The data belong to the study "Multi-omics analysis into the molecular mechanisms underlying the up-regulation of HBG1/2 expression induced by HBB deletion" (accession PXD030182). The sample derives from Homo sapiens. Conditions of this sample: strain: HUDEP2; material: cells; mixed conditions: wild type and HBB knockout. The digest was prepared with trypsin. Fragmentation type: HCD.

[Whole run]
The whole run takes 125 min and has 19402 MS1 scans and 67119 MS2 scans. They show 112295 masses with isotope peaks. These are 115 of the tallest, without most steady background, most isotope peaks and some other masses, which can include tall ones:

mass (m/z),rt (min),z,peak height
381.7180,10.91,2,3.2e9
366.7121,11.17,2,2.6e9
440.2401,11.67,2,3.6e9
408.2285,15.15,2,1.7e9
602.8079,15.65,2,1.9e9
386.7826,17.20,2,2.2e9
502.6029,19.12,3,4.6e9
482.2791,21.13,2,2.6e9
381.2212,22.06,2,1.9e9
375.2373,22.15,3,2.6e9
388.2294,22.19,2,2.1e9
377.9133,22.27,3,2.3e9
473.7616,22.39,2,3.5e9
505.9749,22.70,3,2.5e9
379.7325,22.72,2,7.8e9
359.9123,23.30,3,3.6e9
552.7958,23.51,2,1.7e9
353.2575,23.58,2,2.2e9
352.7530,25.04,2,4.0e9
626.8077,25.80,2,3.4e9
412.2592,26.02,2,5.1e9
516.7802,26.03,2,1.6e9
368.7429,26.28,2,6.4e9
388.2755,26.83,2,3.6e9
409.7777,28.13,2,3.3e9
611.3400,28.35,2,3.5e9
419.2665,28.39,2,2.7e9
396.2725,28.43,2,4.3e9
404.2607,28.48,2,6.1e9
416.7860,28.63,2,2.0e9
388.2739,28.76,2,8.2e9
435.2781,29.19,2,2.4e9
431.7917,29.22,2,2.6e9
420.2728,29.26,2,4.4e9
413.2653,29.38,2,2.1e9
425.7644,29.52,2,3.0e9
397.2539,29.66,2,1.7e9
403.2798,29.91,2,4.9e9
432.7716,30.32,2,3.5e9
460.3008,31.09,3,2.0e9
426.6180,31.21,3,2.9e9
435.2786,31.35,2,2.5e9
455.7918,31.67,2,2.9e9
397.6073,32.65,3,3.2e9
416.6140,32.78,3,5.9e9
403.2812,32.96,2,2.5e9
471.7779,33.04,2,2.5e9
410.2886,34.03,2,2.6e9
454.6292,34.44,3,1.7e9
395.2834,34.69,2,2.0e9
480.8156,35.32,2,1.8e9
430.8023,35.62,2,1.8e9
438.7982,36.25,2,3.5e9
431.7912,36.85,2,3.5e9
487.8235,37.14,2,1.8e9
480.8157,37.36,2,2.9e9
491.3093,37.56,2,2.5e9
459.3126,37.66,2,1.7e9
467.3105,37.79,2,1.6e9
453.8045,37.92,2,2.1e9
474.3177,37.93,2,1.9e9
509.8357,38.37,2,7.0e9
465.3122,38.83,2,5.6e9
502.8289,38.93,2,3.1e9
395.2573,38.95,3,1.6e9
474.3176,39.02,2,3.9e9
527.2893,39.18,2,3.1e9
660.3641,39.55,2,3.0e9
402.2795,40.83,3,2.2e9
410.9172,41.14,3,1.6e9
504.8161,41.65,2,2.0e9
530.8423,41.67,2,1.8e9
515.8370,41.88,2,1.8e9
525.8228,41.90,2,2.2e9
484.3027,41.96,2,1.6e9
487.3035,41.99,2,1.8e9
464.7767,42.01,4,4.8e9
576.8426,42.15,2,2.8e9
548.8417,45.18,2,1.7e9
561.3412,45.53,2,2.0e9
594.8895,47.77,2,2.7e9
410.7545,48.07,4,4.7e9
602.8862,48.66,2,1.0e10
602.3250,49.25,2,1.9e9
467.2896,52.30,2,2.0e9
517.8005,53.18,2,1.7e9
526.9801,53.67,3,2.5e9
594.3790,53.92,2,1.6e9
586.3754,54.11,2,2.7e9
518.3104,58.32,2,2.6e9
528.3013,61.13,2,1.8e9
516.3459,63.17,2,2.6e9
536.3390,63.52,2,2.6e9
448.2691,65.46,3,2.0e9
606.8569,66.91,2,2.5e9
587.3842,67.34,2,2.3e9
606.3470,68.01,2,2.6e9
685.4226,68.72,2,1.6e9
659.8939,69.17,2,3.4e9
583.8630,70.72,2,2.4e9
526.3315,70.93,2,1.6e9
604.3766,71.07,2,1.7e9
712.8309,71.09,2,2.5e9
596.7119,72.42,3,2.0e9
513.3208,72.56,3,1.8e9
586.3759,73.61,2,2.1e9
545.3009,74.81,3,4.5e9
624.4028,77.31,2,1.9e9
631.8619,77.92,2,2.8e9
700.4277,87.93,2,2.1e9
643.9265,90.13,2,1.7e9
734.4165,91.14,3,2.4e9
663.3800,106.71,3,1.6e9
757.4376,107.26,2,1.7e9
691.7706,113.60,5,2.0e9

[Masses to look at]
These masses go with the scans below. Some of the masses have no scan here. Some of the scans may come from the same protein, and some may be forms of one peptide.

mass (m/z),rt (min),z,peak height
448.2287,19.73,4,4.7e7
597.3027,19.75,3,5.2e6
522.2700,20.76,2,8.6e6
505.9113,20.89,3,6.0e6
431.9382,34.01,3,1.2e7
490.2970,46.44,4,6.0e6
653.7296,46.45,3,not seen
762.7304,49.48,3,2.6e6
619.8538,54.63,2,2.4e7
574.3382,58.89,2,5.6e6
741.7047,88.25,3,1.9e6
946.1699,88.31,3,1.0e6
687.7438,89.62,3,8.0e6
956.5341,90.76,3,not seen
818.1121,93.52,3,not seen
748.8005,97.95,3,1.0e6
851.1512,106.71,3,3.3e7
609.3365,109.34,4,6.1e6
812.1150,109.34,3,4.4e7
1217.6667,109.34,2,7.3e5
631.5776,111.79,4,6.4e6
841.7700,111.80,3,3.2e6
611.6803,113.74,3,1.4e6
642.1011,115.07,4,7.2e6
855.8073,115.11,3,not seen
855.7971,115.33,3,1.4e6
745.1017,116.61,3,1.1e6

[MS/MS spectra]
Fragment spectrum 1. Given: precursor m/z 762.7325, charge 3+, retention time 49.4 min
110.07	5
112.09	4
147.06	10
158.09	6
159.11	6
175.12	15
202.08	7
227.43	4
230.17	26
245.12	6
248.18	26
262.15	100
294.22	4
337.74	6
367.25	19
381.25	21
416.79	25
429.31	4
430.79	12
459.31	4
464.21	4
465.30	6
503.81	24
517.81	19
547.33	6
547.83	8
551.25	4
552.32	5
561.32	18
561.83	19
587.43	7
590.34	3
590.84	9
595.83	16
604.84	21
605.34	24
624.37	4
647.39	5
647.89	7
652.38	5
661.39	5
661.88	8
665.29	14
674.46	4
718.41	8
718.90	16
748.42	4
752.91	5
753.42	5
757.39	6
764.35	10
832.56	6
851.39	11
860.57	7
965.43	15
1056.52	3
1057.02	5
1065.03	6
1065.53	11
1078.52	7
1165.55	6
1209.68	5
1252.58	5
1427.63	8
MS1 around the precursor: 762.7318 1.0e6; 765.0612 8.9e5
Suggested sequence: [+229.1629]-K[+229.1629]SSVC[+71.0371]SSLNSVNSSDSR, 90%
From: Protein MTSS 1 (MTSS1, O43312)
Interpreted peaks: 112.09: R-NH3 immonium; 158.09: y1-NH3; 175.12: y1; 202.08: internal-NS; 230.17: whole tag; 245.12: y2-NH3; 262.15: y2; 294.22: b1^2; 337.74: b2^2; 381.25: b3^2; 430.79: b4^2; 464.21: y4; 517.81: b5^2; 551.25: y5; 552.32: b6-H2O^2; 561.32: b6^2; 561.83: b6^2+i; 587.43: b1; 595.83: b7-H2O^2; 604.84: b7^2; 605.34: b7^2+i; 652.38: b8-H2O^2; 661.39: b8^2; 665.29: y6; 674.46: b2; 718.41: b9^2; 752.91: b10-H2O^2; 753.42: b10-H2O^2+i; 764.35: y7; 832.56: a4; 851.39: y8; 860.57: b4; 965.43: y9; 1078.52: y10; 1165.55: y11; 1252.58: y12

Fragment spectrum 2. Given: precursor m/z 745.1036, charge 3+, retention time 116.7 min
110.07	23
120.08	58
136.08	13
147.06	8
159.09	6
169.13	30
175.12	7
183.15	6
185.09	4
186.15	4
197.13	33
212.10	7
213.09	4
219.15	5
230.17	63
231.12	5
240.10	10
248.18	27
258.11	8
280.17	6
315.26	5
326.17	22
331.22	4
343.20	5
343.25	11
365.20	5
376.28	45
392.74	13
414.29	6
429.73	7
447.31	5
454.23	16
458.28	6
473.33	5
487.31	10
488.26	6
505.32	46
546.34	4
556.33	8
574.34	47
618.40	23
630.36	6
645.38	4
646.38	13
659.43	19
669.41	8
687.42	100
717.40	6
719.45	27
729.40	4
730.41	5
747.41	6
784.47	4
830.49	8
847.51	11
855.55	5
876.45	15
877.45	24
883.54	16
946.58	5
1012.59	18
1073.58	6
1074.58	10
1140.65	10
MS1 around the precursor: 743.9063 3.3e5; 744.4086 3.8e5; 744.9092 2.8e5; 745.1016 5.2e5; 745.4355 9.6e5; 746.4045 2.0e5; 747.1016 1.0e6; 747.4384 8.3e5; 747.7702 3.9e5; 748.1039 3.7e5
Suggested sequence: [+229.1629]-LSGSIPVEQFVQTLEK[+229.1629], 99%
From: Integrator complex subunit 9 (INTS9, Q9NV88)
Interpreted peaks: 120.08: F immonium; 169.13: internal-PV-CO; 197.13: internal-PV; 230.17: whole tag; 240.10: internal-EQ-H2O; 258.11: internal-EQ; 315.26: a1; 326.17: internal-PVE; 343.20: internal-QTL; 343.25: b1; 376.28: y1; 454.23: internal-PVEQ; 487.31: b3; 505.32: y2; 556.33: b4-H2O; 574.34: b4; 618.40: y3; 659.43: a5; 669.41: b5-H2O; 687.42: b5; 719.45: y4; 784.47: b6; 830.49: y12^2; 847.51: y5; 855.55: a7; 883.54: b7; 946.58: y6; 1012.59: b8; 1140.65: b9

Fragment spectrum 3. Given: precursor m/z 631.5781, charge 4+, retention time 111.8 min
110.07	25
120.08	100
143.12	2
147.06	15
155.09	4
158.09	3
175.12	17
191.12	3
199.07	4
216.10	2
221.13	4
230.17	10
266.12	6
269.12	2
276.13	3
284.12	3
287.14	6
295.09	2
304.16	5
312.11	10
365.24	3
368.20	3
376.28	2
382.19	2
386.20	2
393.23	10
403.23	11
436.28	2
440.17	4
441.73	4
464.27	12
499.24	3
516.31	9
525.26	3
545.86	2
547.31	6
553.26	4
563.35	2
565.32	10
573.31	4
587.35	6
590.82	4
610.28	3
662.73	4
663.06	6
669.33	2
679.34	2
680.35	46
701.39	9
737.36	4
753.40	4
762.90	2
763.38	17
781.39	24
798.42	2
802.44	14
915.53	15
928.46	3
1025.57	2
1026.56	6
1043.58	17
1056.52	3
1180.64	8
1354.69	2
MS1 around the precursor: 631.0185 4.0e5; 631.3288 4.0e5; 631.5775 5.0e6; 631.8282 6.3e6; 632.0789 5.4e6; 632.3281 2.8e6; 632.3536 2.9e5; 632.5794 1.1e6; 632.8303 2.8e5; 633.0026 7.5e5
Suggested sequence: [+229.1629]-YATDTFAGLC[+71.0371]HQLTNALVER, 90%
From: COP9 signalosome complex subunit 3 (COPS3, Q9UNS2)
Interpreted peaks: 110.07: H immonium; 120.08: F immonium; 158.09: y1-NH3; 175.12: y1; 216.10: internal-TN; 230.17: whole tag; 266.12: internal-HQ; 276.13: internal-FAG; 284.12: internal-C[+71.0371]H-CO; 287.14: y2-NH3; 304.16: y2; 312.11: internal-C[+71.0371]H; 365.24: a1; 386.20: y3-NH3; 393.23: b1; 403.23: y3; 436.28: a2; 440.17: internal-C[+71.0371]HQ; 464.27: b2; 516.31: y4; 547.31: b3-H2O; 553.26: internal-LC[+71.0371]HQ; 565.32: b3; 587.35: y5; 590.82: y10^2; 669.33: y11-NH3^2; 680.35: b4; 701.39: y6; 753.40: a5; 762.90: y13^2; 763.38: b5-H2O; 781.39: b5; 798.42: y14^2; 802.44: y7; 915.53: y8; 928.46: b6; 1025.57: y9-H2O; 1026.56: y9-NH3; 1043.58: y9; 1056.52: b8; 1180.64: y10; 1354.69: y11

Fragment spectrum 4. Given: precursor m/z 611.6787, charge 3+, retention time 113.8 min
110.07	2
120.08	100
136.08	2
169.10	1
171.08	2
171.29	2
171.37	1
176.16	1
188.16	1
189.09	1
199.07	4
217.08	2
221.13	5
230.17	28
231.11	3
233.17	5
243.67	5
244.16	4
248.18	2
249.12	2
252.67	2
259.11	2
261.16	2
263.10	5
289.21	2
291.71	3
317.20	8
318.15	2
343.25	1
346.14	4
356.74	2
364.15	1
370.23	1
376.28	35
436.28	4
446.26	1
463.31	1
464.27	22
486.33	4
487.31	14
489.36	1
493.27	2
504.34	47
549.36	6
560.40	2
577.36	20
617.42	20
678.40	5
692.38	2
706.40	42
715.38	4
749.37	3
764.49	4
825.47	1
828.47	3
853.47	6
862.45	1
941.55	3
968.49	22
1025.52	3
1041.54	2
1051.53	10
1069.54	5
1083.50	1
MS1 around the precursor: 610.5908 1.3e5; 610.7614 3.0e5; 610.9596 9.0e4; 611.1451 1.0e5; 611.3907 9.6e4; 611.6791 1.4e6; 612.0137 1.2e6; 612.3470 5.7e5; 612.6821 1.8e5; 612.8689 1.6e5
Suggested sequence: [+229.1629]-SFIEFDTFIQK[+229.1629], 99%
From: Vesicle-trafficking protein SEC22b (SEC22B, O75396)
Interpreted peaks: 120.08: F immonium; 189.09: internal-DT-CO; 199.07: internal-DT-H2O; 217.08: internal-DT; 221.13: internal-TF-CO; 230.17: whole tag; 231.11: internal-TF-H2O; 233.17: internal-FI-CO; 244.16: y2-NH3^2; 249.12: internal-TF; 252.67: y2^2; 261.16: internal-FI; 263.10: internal-FD; 289.21: a1; 317.20: b1; 346.14: internal-FDT-H2O; 364.15: internal-FDT; 376.28: y1; 436.28: a2; 446.26: b2-H2O; 464.27: b2; 486.33: y2-H2O; 487.31: y2-NH3; 504.34: y2; 549.36: a3; 577.36: b3; 617.42: y3; 678.40: a4; 706.40: b4; 764.49: y4; 825.47: a5; 853.47: b5; 968.49: b6; 1041.54: a7; 1051.53: b7-H2O; 1069.54: b7

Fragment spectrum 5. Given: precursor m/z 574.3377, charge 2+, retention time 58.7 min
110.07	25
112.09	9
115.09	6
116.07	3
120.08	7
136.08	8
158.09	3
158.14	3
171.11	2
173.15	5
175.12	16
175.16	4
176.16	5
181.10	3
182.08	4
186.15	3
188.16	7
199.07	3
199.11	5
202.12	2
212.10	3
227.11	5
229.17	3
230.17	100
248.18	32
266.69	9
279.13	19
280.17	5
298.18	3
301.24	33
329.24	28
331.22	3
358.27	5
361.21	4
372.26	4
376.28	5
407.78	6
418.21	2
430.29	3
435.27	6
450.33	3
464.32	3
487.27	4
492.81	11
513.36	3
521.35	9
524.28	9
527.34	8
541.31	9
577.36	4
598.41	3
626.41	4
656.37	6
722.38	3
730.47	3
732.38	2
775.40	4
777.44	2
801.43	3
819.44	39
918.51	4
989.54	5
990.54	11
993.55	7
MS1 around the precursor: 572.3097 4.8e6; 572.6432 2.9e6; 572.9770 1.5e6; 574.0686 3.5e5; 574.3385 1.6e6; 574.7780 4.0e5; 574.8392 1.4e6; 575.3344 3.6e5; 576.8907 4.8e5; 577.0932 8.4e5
Suggested sequence: [+229.1629]-VPTVSRPY, 99%
From: Vesicle-trafficking protein SEC22b (SEC22B, O75396)
Interpreted peaks: 112.09: R-NH3 immonium; 136.08: Y immonium; 182.08: y1; 230.17: whole tag; 279.13: y2; 280.17: internal-PTV-H2O; 298.18: internal-PTV; 301.24: a1; 329.24: b1; 418.21: y3-NH3; 435.27: b6^2; 527.34: b3; 541.31: internal-PTVSR; 598.41: a4; 626.41: b4; 722.38: y6; 801.43: y7-H2O; 819.44: y7

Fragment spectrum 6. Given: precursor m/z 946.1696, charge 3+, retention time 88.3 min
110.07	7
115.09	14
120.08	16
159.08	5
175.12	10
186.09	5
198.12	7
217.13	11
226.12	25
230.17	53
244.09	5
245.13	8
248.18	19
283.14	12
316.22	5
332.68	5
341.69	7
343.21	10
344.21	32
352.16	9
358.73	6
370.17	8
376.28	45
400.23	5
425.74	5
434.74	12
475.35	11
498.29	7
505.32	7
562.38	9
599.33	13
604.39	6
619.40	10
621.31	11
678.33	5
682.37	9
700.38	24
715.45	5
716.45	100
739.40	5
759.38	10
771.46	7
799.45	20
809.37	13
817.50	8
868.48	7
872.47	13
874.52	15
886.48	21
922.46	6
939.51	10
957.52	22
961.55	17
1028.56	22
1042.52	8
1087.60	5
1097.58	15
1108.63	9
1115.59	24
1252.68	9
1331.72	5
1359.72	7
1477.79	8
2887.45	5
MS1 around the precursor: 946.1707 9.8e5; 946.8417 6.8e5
Suggested sequence: [+229.1629]-NPGTTVSAASPFPQGSFSGTPGSVK[+229.1629], 99%
From: Protein AF-10 (MLLT10, P55197)
Interpreted peaks: 120.08: F immonium; 159.08: internal-GT; 186.09: internal-QG; 198.12: internal-PQ-CO; 217.13: internal-PF-CO; 226.12: internal-PQ; 230.17: whole tag; 245.13: internal-PF; 283.14: internal-PQG; 316.22: a1; 344.21: b1; 358.73: y5^2; 370.17: internal-PQGS; 376.28: y1; 475.35: y2; 498.29: b3; 562.38: y3; 599.33: b4; 619.40: y4; 682.37: b5-H2O; 700.38: b5; 716.45: y5; 739.40: y13^2; 771.46: a6; 799.45: b6; 817.50: y6; 868.48: b7-H2O; 874.52: y7; 886.48: b7; 939.51: b8-H2O; 957.52: b8; 961.55: y8; 1028.56: b9; 1087.60: a10; 1097.58: b10-H2O; 1108.63: y9; 1115.59: b10; 1252.68: y11; 1331.72: a12; 1359.72: b12; 1477.79: y13

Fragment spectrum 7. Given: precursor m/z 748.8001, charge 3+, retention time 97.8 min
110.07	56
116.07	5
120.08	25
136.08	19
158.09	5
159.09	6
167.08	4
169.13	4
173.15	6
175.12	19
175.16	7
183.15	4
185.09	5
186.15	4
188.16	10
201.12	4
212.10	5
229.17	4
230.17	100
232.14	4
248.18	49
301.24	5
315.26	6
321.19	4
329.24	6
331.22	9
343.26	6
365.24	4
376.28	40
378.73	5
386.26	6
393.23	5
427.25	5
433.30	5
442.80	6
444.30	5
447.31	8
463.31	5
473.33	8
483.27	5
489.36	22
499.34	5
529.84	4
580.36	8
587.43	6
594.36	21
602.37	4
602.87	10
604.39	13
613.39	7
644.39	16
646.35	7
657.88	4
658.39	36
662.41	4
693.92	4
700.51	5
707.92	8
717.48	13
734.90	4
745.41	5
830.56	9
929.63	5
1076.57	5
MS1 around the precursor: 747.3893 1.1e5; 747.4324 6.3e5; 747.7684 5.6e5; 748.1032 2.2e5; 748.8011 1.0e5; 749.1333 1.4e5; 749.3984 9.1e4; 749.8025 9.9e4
Suggested sequence: [+229.1629]-K[+229.1629]LPSSSEQVILDLK[+229.1629], 99%
From: Protein MTSS 1 (MTSS1, O43312)
Interpreted peaks: 230.17: whole tag; 376.28: y1; 442.80: b4^2; 489.36: y2; 529.84: b6^2; 587.43: b1; 594.36: b7^2; 604.39: y3; 658.39: b8^2; 700.51: b2; 707.92: b9^2; 717.48: y4; 830.56: y5; 929.63: y6

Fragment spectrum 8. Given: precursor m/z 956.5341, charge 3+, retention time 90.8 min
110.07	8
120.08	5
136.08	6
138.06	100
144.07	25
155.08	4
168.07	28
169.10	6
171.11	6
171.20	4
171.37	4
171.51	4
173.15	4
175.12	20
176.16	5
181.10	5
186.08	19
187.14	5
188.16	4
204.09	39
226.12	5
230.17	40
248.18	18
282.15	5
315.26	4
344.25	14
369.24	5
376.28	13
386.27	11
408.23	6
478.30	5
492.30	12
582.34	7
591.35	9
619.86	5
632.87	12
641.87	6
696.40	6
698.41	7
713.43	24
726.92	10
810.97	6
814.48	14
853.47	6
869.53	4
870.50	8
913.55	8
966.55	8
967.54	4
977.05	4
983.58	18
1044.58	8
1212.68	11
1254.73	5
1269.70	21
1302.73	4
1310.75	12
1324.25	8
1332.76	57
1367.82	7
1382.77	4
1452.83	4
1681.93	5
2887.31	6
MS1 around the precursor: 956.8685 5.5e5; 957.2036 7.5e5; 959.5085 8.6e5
Suggested sequence: [+229.1629]-RPASTAGLPTTLGPAMVTPGVATIR with O-linked sugar of composition HexNAc1 (+203.079 Da); the site is not settled, 90%
From: Protein MTSS 1 (MTSS1, O43312)
Interpreted peaks: 138.06: HexNAc fragment; 144.07: HexNAc fragment; 155.08: internal-GP; 168.07: HexNAc-2H2O; 169.10: internal-PA; 171.11: internal-GL; 175.12: y1; 186.08: HexNAc-H2O; 204.09: HexNAc; 226.12: internal-GPA; 230.17: whole tag; 386.27: b1; 492.30: b8^2; 582.34: b10-H2O^2; 591.35: b10^2; 632.87: b11-H2O^2; 641.87: b11^2; 696.40: y7-NH3; 698.41: b12^2; 713.43: y7; 726.92: b13^2; 810.97: b15^2; 814.48: y8; 853.47: b7-NH3; 870.50: b7; 913.55: y9; 966.55: b8-NH3; 967.54: b18-H2O^2; 983.58: b8; 1044.58: y10; 1212.68: y12; 1269.70: y13; 1332.76: Y0^2; 1382.77: y14; 1452.83: b13; 1681.93: y17

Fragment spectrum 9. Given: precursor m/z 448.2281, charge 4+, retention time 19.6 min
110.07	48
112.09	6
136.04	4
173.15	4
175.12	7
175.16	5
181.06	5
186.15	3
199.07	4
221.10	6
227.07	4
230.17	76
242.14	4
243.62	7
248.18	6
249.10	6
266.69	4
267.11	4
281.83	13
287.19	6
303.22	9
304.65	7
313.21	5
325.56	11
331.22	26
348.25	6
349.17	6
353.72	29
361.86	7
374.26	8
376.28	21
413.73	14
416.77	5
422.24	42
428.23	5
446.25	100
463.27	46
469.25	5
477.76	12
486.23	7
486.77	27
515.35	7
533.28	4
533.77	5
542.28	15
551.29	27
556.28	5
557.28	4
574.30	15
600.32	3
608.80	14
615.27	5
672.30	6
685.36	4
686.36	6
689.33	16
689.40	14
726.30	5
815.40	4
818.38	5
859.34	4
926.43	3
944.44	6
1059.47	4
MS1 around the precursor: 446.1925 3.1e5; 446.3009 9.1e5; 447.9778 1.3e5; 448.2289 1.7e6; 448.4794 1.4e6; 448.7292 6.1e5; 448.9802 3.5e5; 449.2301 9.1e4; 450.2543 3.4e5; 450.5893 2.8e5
Suggested sequence: [+229.1629]-TDQDEEHC[+71.0371]RK[+229.1629], 90%
From: Proteasomal ubiquitin receptor ADRM1 (ADRM1, Q16186)
Interpreted peaks: 110.07: H immonium; 112.09: R-NH3 immonium; 230.17: whole tag; 249.10: internal-EH-H2O; 266.69: y2^2; 267.11: internal-EH; 281.83: y4^3; 303.22: a1; 331.22: b1; 353.72: y3^2; 376.28: y1; 413.73: y4-NH3^2; 422.24: y4^2; 428.23: b2-H2O; 446.25: b2; 477.76: y5-H2O^2; 486.77: y5^2; 515.35: y2-NH3; 542.28: y6-H2O^2; 551.29: y6^2; 557.28: b3-NH3; 574.30: b3; 608.80: y7^2; 672.30: b4-NH3; 689.33: b4; 689.40: y3-NH3

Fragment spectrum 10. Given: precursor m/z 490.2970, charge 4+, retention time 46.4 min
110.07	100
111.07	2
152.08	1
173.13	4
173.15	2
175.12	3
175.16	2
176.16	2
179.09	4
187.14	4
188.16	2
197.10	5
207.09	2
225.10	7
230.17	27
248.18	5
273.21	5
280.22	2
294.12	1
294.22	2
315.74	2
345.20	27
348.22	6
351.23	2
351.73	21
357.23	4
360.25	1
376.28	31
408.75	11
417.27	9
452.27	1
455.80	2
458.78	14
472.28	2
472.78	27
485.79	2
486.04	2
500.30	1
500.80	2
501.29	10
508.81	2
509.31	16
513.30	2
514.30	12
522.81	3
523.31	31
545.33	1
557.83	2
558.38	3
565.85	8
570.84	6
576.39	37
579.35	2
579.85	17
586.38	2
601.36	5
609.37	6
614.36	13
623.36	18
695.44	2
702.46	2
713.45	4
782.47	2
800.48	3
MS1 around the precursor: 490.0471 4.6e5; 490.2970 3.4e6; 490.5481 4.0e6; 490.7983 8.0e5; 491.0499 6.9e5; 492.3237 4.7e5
Suggested sequence: [+229.1629]-K[+229.1629]DNQTLSHSLK[+229.1629], 99%
From: Vesicle transport protein USE1 (USE1, Q9NZ43)
Interpreted peaks: 110.07: H immonium; 197.10: internal-SH-CO; 207.09: internal-SH-H2O; 225.10: internal-SH; 230.17: whole tag; 294.22: b1^2; 348.22: y4-H2O^2; 351.73: b2^2; 357.23: y4^2; 376.28: y1; 408.75: b3^2; 472.78: b4^2; 485.79: precursor-H2O^4; 486.04: precursor-NH3^4; 514.30: b5-H2O^2; 523.31: b5^2; 558.38: y3-H2O; 570.84: b6-H2O^2; 576.39: y3; 579.85: b6^2; 614.36: b7-H2O^2; 623.36: b7^2; 695.44: y4-H2O; 702.46: b2; 713.45: y4; 782.47: y5-H2O; 800.48: y5

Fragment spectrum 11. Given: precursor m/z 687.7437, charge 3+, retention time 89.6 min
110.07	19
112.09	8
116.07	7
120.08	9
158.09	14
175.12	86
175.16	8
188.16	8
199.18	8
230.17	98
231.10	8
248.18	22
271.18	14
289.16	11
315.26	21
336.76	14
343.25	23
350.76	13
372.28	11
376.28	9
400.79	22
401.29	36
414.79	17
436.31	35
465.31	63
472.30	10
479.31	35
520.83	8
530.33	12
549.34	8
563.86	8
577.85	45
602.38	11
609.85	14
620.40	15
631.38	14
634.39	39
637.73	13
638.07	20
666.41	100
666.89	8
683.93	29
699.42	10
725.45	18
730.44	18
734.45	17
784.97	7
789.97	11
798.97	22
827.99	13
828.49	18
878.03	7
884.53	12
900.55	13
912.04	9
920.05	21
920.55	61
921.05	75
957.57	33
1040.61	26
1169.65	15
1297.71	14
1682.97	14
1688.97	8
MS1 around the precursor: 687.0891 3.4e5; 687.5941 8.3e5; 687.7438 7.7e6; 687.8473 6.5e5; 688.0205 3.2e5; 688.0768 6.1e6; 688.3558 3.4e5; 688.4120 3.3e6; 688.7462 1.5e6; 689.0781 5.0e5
Suggested sequence: [+229.1629]-LK[+229.1629]QEM[+15.9949]GGIVTELIR, 99%
From: CD82 antigen (CD82, P27701)
Interpreted peaks: 112.09: R-NH3 immonium; 158.09: y1-NH3; 175.12: y1; 230.17: whole tag; 271.18: y2-NH3; 315.26: a1; 343.25: b1; 350.76: b2^2; 401.29: y3; 414.79: b3^2; 479.31: b4^2; 530.33: y4; 609.85: b7^2; 631.38: y5; 666.41: precursor-CH4SO^3; 730.44: y6; 900.55: y8; 957.57: y9; 1040.61: y10-CH4SO; 1169.65: y11-CH4SO; 1297.71: y12-CH4SO

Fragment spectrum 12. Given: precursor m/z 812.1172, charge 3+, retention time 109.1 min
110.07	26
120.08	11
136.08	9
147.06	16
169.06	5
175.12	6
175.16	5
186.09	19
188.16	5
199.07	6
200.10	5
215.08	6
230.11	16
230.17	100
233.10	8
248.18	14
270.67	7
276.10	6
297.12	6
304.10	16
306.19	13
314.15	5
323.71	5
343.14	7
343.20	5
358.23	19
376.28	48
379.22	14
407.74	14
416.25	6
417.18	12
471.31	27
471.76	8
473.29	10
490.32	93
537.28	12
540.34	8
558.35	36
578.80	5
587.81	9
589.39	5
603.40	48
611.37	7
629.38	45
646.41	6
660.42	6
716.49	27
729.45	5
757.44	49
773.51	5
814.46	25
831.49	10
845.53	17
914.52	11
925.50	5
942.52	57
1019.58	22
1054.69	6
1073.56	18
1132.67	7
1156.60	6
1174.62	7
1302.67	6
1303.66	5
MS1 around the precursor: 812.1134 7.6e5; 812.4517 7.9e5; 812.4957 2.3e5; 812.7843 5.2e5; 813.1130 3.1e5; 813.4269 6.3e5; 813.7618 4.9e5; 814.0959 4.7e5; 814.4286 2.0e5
Suggested sequence: [+229.1629]-QLSAQGQMTQLC[+71.0371]ELINK[+229.1629], 90%
From: COP9 signalosome complex subunit 3 (COPS3, Q9UNS2)
Interpreted peaks: 186.09: internal-QG; 200.10: internal-AQ; 215.08: internal-MT-H2O; 230.11: internal-TQ; 230.17: whole tag; 233.10: internal-MT; 276.10: internal-C[+71.0371]E-CO; 304.10: internal-C[+71.0371]E; 314.15: internal-QGQ; 343.20: internal-TQL; 358.23: b1; 376.28: y1; 417.18: internal-LC[+71.0371]E; 471.31: b2; 473.29: y2-NH3; 490.32: y2; 540.34: b3-H2O; 558.35: b3; 603.40: y3; 611.37: b4-H2O; 629.38: b4; 716.49: y4; 729.45: a5; 757.44: b5; 814.46: b6; 845.53: y5; 914.52: a7; 925.50: b7-NH3; 942.52: b7; 1019.58: y6; 1073.56: b8; 1132.67: y7; 1156.60: b9-H2O; 1174.62: b9; 1302.67: b10

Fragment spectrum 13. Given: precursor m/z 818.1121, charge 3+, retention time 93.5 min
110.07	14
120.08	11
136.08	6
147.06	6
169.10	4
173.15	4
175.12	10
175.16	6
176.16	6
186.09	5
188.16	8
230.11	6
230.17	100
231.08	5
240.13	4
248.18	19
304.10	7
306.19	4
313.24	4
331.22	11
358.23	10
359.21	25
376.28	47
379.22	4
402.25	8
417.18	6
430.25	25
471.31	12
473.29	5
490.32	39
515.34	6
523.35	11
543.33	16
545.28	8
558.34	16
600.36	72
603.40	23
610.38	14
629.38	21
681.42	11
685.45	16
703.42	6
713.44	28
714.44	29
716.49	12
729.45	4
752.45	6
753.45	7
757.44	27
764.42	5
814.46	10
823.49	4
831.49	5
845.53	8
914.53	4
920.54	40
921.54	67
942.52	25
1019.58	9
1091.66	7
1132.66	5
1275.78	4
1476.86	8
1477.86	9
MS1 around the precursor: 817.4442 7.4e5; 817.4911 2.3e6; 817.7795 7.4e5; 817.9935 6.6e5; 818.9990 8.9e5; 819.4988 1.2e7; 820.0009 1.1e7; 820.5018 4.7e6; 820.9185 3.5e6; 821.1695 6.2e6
Suggested sequence: [+229.1629]-QLSAQGQM[+15.9949]TQLC[+71.0371]ELINK[+229.1629] with an M+2 precursor, 90%
From: COP9 signalosome complex subunit 3 (COPS3, Q9UNS2)
Interpreted peaks: 230.17: whole tag; 358.23: b1; 376.28: y1; 417.18: internal-LC[+71.0371]E; 471.31: b2; 473.29: y2-NH3; 490.32: y2; 558.34: b3; 603.40: y3; 629.38: b4; 716.49: y4; 729.45: a5; 757.44: b5; 814.46: b6; 845.53: y5; 914.53: a7; 942.52: b7; 1019.58: y6; 1132.66: y7

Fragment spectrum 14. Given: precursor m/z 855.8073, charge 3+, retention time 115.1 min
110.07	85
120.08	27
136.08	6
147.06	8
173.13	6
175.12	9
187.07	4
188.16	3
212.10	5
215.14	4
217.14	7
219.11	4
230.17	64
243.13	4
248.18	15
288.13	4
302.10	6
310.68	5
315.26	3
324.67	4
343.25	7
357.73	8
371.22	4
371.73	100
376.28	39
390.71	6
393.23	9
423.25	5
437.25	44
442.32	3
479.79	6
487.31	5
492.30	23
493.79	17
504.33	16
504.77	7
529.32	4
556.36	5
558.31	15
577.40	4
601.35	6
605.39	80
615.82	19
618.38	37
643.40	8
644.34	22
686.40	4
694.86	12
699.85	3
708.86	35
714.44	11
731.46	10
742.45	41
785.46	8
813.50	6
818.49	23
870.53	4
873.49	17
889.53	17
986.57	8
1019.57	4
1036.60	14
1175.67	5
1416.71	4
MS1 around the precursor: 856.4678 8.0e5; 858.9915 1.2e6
Suggested sequence: [+229.1629]-YVLHMIEDGEIFASINQK[+229.1629], 90%
From: COP9 signalosome complex subunit 3 (COPS3, Q9UNS2)
Interpreted peaks: 110.07: H immonium; 120.08: F immonium; 136.08: Y immonium; 187.07: internal-GE; 215.14: internal-IE-CO; 219.11: internal-FA; 230.17: whole tag; 243.13: internal-IE; 302.10: internal-EDG; 371.73: b4^2; 376.28: y1; 393.23: b1; 437.25: b5^2; 487.31: y2-NH3; 492.30: b2; 493.79: b6^2; 504.33: y2; 558.31: b7^2; 601.35: y3-NH3; 605.39: b3; 615.82: b8^2; 618.38: y3; 644.34: b9^2; 699.85: b10-H2O^2; 708.86: b10^2; 731.46: y4; 742.45: b4; 818.49: y5; 873.49: b5; 889.53: y6; 986.57: b6; 1019.57: y7-NH3; 1036.60: y7; 1416.71: b10

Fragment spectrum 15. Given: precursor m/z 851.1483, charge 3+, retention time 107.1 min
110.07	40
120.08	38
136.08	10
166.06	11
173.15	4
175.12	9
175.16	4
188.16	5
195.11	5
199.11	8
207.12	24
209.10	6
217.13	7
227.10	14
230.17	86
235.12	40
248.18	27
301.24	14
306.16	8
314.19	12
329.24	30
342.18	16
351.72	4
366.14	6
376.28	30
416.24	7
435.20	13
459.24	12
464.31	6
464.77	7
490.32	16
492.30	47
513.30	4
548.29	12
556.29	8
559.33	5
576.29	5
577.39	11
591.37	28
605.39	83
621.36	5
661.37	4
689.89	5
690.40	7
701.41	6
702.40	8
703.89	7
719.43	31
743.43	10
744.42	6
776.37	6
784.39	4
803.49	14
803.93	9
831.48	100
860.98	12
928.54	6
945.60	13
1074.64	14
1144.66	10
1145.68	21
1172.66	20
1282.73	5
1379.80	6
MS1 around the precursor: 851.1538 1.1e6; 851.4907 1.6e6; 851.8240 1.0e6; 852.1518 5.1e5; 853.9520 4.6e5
Suggested sequence: [+229.1629]-VYLPEPPFPHAELIQTNK[+229.1629], 99%
From: Integrator complex subunit 9 (INTS9, Q9NV88)
Interpreted peaks: 110.07: H immonium; 120.08: F immonium; 136.08: Y immonium; 195.11: internal-PP; 199.11: internal-PE-CO; 207.12: internal-PH-CO; 209.10: internal-HA; 227.10: internal-PE; 230.17: whole tag; 235.12: internal-PH; 301.24: a1; 306.16: internal-PHA; 329.24: b1; 342.18: internal-PPF; 376.28: y1; 435.20: internal-PHAE; 464.31: a2; 490.32: y2; 492.30: b2; 548.29: internal-PHAEL; 576.29: internal-PPFPH; 577.39: a3; 591.37: y3; 605.39: b3; 661.37: internal-PHAELI; 690.40: y10^2; 701.41: y4-H2O; 702.40: y4-NH3; 703.89: b10^2; 719.43: y4; 803.49: a5; 803.93: b12^2; 831.48: b5; 860.98: y13^2; 928.54: b6; 945.60: y6; 1074.64: y7; 1144.66: a8; 1145.68: y8; 1172.66: b8; 1282.73: y9

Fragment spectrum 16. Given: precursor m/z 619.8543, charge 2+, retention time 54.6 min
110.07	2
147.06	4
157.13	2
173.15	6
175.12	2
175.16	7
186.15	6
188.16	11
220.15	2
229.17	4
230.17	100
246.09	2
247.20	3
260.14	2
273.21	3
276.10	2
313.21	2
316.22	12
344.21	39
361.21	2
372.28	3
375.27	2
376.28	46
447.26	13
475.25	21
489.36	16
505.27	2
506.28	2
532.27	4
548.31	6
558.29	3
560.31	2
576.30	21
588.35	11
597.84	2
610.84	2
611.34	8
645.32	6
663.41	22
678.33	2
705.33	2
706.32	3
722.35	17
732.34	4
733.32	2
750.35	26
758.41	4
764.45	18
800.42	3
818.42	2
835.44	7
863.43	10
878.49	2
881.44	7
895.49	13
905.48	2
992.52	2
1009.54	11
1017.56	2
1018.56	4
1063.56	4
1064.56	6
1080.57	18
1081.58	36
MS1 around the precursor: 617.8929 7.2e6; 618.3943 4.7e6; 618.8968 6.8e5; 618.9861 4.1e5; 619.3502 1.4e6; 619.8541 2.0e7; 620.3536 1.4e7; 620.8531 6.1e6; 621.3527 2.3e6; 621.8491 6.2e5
Suggested sequence: [+229.1629]-MGSAC[+71.0371]IK[+229.1629], 90%
From: CD82 antigen (CD82, P27701)
Interpreted peaks: 230.17: whole tag; 361.21: b1; 376.28: y1; 489.36: y2; 505.27: b3; 548.31: a4; 558.29: b4-H2O; 576.30: b4; 610.84: precursor-H2O^2; 611.34: precursor-NH3^2; 663.41: y3; 722.35: a5; 732.34: b5-H2O; 750.35: b5; 835.44: a6; 863.43: b6; 878.49: y6

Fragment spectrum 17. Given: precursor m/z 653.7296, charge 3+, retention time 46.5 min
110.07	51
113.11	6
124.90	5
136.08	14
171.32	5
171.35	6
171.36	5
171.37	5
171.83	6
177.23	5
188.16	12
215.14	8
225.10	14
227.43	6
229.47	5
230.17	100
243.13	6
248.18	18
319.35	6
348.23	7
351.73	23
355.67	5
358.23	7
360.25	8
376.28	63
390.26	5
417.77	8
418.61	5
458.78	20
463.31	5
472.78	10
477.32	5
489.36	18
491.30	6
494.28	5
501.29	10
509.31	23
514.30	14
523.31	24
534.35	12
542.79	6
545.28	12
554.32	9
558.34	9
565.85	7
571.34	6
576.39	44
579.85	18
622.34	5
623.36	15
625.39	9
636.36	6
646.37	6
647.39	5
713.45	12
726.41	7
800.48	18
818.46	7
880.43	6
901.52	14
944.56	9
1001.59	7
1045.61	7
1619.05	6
Suggested sequence: [+229.1629]-K[+229.1629]DNQTLSHSLK[+229.1629] with an M+1 precursor, 99%
From: Vesicle transport protein USE1 (USE1, Q9NZ43)
Interpreted peaks: 110.07: H immonium; 215.14: internal-TL; 225.10: internal-SH; 230.17: whole tag; 348.23: y4-H2O^2; 351.73: b2^2; 376.28: y1; 472.78: b4^2; 489.36: y2; 514.30: b5-H2O^2; 523.31: b5^2; 571.34: b6-NH3^2; 576.39: y3; 579.85: b6^2; 623.36: b7^2; 647.39: precursor-H2O^3; 713.45: y4; 726.41: b9-H2O^2; 800.48: y5; 944.56: b4; 1045.61: b5

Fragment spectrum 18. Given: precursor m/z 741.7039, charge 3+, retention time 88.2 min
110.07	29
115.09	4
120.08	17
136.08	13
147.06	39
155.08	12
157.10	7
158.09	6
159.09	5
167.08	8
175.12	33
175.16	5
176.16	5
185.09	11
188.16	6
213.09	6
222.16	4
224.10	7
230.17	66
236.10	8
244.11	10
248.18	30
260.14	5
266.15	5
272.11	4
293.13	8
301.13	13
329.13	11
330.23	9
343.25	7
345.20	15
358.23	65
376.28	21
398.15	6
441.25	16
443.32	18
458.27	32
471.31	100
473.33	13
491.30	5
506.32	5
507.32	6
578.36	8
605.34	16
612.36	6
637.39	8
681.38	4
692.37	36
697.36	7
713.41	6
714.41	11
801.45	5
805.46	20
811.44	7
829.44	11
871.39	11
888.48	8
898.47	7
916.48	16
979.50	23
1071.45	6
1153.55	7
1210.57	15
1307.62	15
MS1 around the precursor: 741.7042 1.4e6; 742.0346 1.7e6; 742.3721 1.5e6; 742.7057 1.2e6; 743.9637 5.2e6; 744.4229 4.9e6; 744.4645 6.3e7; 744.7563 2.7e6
Suggested sequence: [+229.1629]-QIPC[+71.0371]SSPGC[+71.0371]C[+71.0371]LSFPSVR, 90%
From: Zinc finger protein 414 (ZNF414, Q96IQ9)
Interpreted peaks: 120.08: F immonium; 155.08: internal-PG; 157.10: internal-SP-CO; 158.09: y1-NH3; 167.08: internal-SP-H2O; 175.12: y1; 185.09: internal-SP; 230.17: whole tag; 244.11: internal-PC[+71.0371]-CO; 272.11: internal-PC[+71.0371]; 329.13: internal-PGC[+71.0371]; 330.23: a1; 358.23: b1; 441.25: y4-NH3; 443.32: a2; 458.27: y4; 471.31: b2; 605.34: y5; 692.37: y6; 801.45: a5; 805.46: y7; 811.44: b5-H2O; 829.44: b5; 888.48: a6; 898.47: b6-H2O; 916.48: b6; 979.50: y8; 1153.55: y9; 1210.57: y10; 1307.62: y11

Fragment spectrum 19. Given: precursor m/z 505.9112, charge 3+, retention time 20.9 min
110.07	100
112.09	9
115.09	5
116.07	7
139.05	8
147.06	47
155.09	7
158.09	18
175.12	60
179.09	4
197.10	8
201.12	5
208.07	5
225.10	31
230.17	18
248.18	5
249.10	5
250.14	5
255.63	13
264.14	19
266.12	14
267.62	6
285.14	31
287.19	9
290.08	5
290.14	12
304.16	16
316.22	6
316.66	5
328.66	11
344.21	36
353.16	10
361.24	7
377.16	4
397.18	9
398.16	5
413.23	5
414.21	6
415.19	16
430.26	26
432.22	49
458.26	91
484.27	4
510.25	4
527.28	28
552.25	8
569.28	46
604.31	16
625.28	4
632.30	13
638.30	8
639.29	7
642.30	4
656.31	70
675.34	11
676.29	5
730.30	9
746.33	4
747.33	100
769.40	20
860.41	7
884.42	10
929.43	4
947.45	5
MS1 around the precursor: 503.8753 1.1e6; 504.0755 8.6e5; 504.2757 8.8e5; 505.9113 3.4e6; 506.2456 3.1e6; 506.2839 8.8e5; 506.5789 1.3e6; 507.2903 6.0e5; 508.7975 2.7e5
Suggested sequence: [+229.1629]-GGNC[+71.0371]DLSHQER, 90%
From: Kinetochore-associated protein DSN1 homolog (DSN1, Q9H410)
Interpreted peaks: 110.07: H immonium; 112.09: R-NH3 immonium; 158.09: y1-NH3; 175.12: y1; 197.10: internal-SH-CO; 201.12: internal-LS; 225.10: internal-SH; 230.17: whole tag; 266.12: internal-HQ; 285.14: y4^2; 287.19: b1; 290.08: internal-C[+71.0371]D; 304.16: y2; 316.22: a2; 328.66: y5^2; 344.21: b2; 353.16: internal-SHQ; 414.21: y3-H2O; 415.19: y3-NH3; 430.26: a3; 432.22: y3; 458.26: b3; 552.25: y4-NH3; 569.28: y4; 604.31: a4; 632.30: b4; 638.30: y5-H2O; 639.29: y5-NH3; 656.31: y5; 730.30: b5-NH3; 747.33: b5; 769.40: y6; 860.41: b6; 884.42: y7; 929.43: b7-H2O; 947.45: b7

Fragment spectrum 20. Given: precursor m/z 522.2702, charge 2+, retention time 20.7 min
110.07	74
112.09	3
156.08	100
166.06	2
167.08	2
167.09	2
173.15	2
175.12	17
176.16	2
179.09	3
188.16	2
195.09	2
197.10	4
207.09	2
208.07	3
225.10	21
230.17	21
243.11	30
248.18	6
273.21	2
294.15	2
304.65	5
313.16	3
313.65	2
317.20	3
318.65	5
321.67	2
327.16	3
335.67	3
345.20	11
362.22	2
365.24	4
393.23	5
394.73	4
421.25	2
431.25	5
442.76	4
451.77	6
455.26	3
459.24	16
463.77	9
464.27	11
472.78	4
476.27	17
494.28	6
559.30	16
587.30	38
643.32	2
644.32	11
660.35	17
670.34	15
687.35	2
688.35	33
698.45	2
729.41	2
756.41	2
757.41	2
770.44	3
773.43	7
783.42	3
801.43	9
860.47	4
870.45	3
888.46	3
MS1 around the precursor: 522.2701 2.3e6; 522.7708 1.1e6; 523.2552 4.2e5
Suggested sequence: [+229.1629]-DNQTLSH, 98%
From: Vesicle transport protein USE1 (USE1, Q9NZ43)
Interpreted peaks: 110.07: H immonium; 156.08: y1; 225.10: y2-H2O; 230.17: whole tag; 243.11: y2; 317.20: a1; 345.20: b1; 431.25: a2; 459.24: b2; 559.30: a3; 587.30: b3; 660.35: a4; 670.34: b4-H2O; 688.35: b4; 773.43: a5; 783.42: b5-H2O; 801.43: b5; 860.47: a6; 870.45: b6-H2O; 888.46: b6

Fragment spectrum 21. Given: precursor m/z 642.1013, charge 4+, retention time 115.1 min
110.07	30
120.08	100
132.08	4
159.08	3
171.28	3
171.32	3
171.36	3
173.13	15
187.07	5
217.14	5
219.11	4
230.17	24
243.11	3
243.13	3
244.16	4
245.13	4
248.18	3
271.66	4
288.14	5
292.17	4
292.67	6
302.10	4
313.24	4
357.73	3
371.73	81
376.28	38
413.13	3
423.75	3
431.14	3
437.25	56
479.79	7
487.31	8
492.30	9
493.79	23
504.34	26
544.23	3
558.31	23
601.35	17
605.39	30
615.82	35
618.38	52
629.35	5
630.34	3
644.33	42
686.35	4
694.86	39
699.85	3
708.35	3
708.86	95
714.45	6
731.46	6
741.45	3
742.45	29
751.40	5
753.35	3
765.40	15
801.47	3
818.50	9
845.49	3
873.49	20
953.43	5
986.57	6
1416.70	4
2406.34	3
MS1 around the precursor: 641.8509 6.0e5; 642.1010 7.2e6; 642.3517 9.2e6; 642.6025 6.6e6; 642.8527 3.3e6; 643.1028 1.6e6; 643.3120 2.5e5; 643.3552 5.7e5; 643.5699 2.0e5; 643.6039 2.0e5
The same neutral mass as scan 14, in a different charge state and at about the same time. Recurring here: that scan's b9^2, b10, b10^2, y1, y2, y3, y4 and y5.
Suggested sequence: [+229.1629]-YVLHMIEDGEIFASINQK[+229.1629], 99%
From: COP9 signalosome complex subunit 3 (COPS3, Q9UNS2)
Interpreted peaks: 110.07: H immonium; 120.08: F immonium; 159.08: internal-AS; 187.07: internal-GE; 217.14: internal-MI-CO; 219.11: internal-FA; 230.17: whole tag; 243.11: internal-NQ; 243.13: internal-IE; 244.16: y2-NH3^2; 245.13: internal-MI; 302.10: internal-EDG; 371.73: b4^2; 376.28: y1; 431.14: internal-EDGE; 437.25: b5^2; 487.31: y2-NH3; 492.30: b2; 493.79: b6^2; 504.34: y2; 558.31: b7^2; 601.35: y3-NH3; 605.39: b3; 615.82: b8^2; 618.38: y3; 644.33: b9^2; 699.85: b10-H2O^2; 708.86: b10^2; 714.45: a4; 731.46: y4; 742.45: b4; 765.40: b11^2; 801.47: y5-NH3; 818.50: y5; 845.49: a5; 873.49: b5; 986.57: b6; 1416.70: b10

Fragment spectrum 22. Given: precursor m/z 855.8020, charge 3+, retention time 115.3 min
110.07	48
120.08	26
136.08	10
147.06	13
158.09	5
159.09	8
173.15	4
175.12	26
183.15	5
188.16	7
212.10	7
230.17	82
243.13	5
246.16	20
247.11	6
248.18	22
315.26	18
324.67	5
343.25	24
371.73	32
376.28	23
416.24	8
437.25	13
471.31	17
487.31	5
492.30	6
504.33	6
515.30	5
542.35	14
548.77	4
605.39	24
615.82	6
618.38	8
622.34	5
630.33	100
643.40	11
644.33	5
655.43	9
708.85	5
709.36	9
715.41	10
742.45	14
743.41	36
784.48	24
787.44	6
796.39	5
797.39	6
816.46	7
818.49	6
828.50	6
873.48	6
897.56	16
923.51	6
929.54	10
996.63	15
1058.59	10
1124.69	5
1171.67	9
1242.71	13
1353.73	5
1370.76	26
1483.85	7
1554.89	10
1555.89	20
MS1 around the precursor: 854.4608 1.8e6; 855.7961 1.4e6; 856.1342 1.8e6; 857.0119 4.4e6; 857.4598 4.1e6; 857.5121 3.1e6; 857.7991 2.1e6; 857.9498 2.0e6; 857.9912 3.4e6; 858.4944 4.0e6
Same neutral mass as scan 21, at another charge and at about the same time. Recurring here: scan 21's b5^2, b8^2, b9^2, b10^2, y1, y2, y3 and y5.
Suggested sequence: [+229.1629]-YVLHMIEDGEIFASINQK[+229.1629], 99%
From: COP9 signalosome complex subunit 3 (COPS3, Q9UNS2)
Interpreted peaks: 110.07: H immonium; 120.08: F immonium; 136.08: Y immonium; 230.17: whole tag; 371.73: b4^2; 376.28: y1; 437.25: b5^2; 487.31: y2-NH3; 492.30: b2; 504.33: y2; 605.39: b3; 615.82: b8^2; 618.38: y3; 644.33: b9^2; 708.85: b10^2; 742.45: b4; 818.49: y5; 873.48: b5

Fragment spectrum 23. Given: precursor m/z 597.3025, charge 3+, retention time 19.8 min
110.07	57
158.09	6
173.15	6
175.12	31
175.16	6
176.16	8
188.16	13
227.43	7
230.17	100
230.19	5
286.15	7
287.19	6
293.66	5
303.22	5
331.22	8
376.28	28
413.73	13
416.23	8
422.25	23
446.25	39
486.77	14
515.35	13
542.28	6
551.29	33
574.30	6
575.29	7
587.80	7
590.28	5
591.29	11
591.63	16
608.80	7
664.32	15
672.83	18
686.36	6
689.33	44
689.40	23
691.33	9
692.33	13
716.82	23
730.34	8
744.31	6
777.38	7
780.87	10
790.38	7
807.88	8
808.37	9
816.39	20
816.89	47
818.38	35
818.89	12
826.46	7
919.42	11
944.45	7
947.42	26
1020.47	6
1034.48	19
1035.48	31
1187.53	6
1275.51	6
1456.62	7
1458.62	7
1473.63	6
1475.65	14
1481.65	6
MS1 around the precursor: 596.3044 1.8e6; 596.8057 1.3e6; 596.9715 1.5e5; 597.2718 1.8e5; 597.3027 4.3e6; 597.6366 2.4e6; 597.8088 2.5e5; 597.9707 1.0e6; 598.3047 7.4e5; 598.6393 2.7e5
The same neutral mass as scan 9, in a different charge state and at about the same time. Recurring here: that scan's b2, b3, b4, y1, y4^2, y5^2, y6^2 and y7^2.
Suggested sequence: [+229.1629]-TDQDEEHC[+71.0371]RK[+229.1629], 90%
From: Proteasomal ubiquitin receptor ADRM1 (ADRM1, Q16186)
Interpreted peaks: 110.07: H immonium; 230.17: whole tag; 303.22: a1; 331.22: b1; 376.28: y1; 413.73: y4-NH3^2; 422.25: y4^2; 446.25: b2; 486.77: y5^2; 515.35: y2-NH3; 542.28: y6-H2O^2; 551.29: y6^2; 574.30: b3; 591.63: precursor-NH3^3; 608.80: y7^2; 664.32: y8-NH3^2; 672.83: y8^2; 689.33: b4; 689.40: y3-NH3; 730.34: y9^2; 790.38: a5; 818.38: b5; 826.46: y4-NH3; 919.42: a6; 947.42: b6

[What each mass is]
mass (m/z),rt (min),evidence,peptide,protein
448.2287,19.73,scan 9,[+229.1629]-TDQDEEHC[+71.0371]RK[+229.1629],ADRM1
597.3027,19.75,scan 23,[+229.1629]-TDQDEEHC[+71.0371]RK[+229.1629],ADRM1
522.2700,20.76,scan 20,[+229.1629]-DNQTLSH,USE1
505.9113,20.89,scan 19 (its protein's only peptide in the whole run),[+229.1629]-GGNC[+71.0371]DLSHQER,DSN1 (rests on one peptide)
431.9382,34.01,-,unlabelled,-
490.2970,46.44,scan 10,[+229.1629]-K[+229.1629]DNQTLSHSLK[+229.1629],USE1
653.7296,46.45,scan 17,[+229.1629]-K[+229.1629]DNQTLSHSLK[+229.1629] with an M+1 precursor,USE1
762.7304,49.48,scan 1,[+229.1629]-K[+229.1629]SSVC[+71.0371]SSLNSVNSSDSR,MTSS1
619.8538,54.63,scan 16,[+229.1629]-MGSAC[+71.0371]IK[+229.1629],CD82
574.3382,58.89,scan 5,[+229.1629]-VPTVSRPY,SEC22B
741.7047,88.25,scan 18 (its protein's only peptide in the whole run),[+229.1629]-QIPC[+71.0371]SSPGC[+71.0371]C[+71.0371]LSFPSVR,ZNF414 (rests on one peptide)
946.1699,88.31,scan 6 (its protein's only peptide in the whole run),[+229.1629]-NPGTTVSAASPFPQGSFSGTPGSVK[+229.1629],MLLT10 (rests on one peptide)
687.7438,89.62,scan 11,[+229.1629]-LK[+229.1629]QEM[+15.9949]GGIVTELIR,CD82
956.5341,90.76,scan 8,"[+229.1629]-RPASTAGLPTTLGPAMVTPGVATIR plus O-linked sugar of composition HexNAc1 (+203.079 Da), site not determined",MTSS1
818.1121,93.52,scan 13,[+229.1629]-QLSAQGQM[+15.9949]TQLC[+71.0371]ELINK[+229.1629] with an M+2 precursor,COPS3
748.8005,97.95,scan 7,[+229.1629]-K[+229.1629]LPSSSEQVILDLK[+229.1629],MTSS1
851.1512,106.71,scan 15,[+229.1629]-VYLPEPPFPHAELIQTNK[+229.1629],INTS9
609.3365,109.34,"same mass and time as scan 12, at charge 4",[+229.1629]-QLSAQGQMTQLC[+71.0371]ELINK[+229.1629],COPS3
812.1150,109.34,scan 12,[+229.1629]-QLSAQGQMTQLC[+71.0371]ELINK[+229.1629],COPS3
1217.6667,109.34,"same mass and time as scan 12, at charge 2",[+229.1629]-QLSAQGQMTQLC[+71.0371]ELINK[+229.1629],COPS3
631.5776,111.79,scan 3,[+229.1629]-YATDTFAGLC[+71.0371]HQLTNALVER,COPS3
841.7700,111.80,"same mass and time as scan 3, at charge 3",[+229.1629]-YATDTFAGLC[+71.0371]HQLTNALVER,COPS3
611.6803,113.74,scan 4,[+229.1629]-SFIEFDTFIQK[+229.1629],SEC22B
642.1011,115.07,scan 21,[+229.1629]-YVLHMIEDGEIFASINQK[+229.1629],COPS3
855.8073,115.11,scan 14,[+229.1629]-YVLHMIEDGEIFASINQK[+229.1629],COPS3
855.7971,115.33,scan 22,[+229.1629]-YVLHMIEDGEIFASINQK[+229.1629],COPS3
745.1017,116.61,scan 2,[+229.1629]-LSGSIPVEQFVQTLEK[+229.1629],INTS9

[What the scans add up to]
- Scans 1, 7 and 8: 3 peptides of Protein MTSS 1 (MTSS1, O43312). These scans cover residues 235-248, 270-286 and 566-590 of its 755 residues.
- Scans 2 and 15: 2 peptides of Integrator complex subunit 9 (INTS9, Q9NV88). These scans cover residues 355-372 and 585-600 of its 658 residues.
- Scans 3, 12, 13, 14, 21 and 22: 3 peptides of COP9 signalosome complex subunit 3 (COPS3, Q9UNS2). These scans cover residues 14-30, 95-114 and 337-354 of its 423 residues.
- Scans 4 and 5: 2 peptides of Vesicle-trafficking protein SEC22b (SEC22B, O75396). These scans cover residues 103-121 of its 215 residues.
- Scans 10, 17 and 20: 2 peptides of Vesicle transport protein USE1 (USE1, Q9NZ43). These scans cover residues 196-206 of its 259 residues.
- Scans 11 and 16: 2 peptides of CD82 antigen (CD82, P27701). These scans cover residues 1-7 and 113-126 of its 267 residues.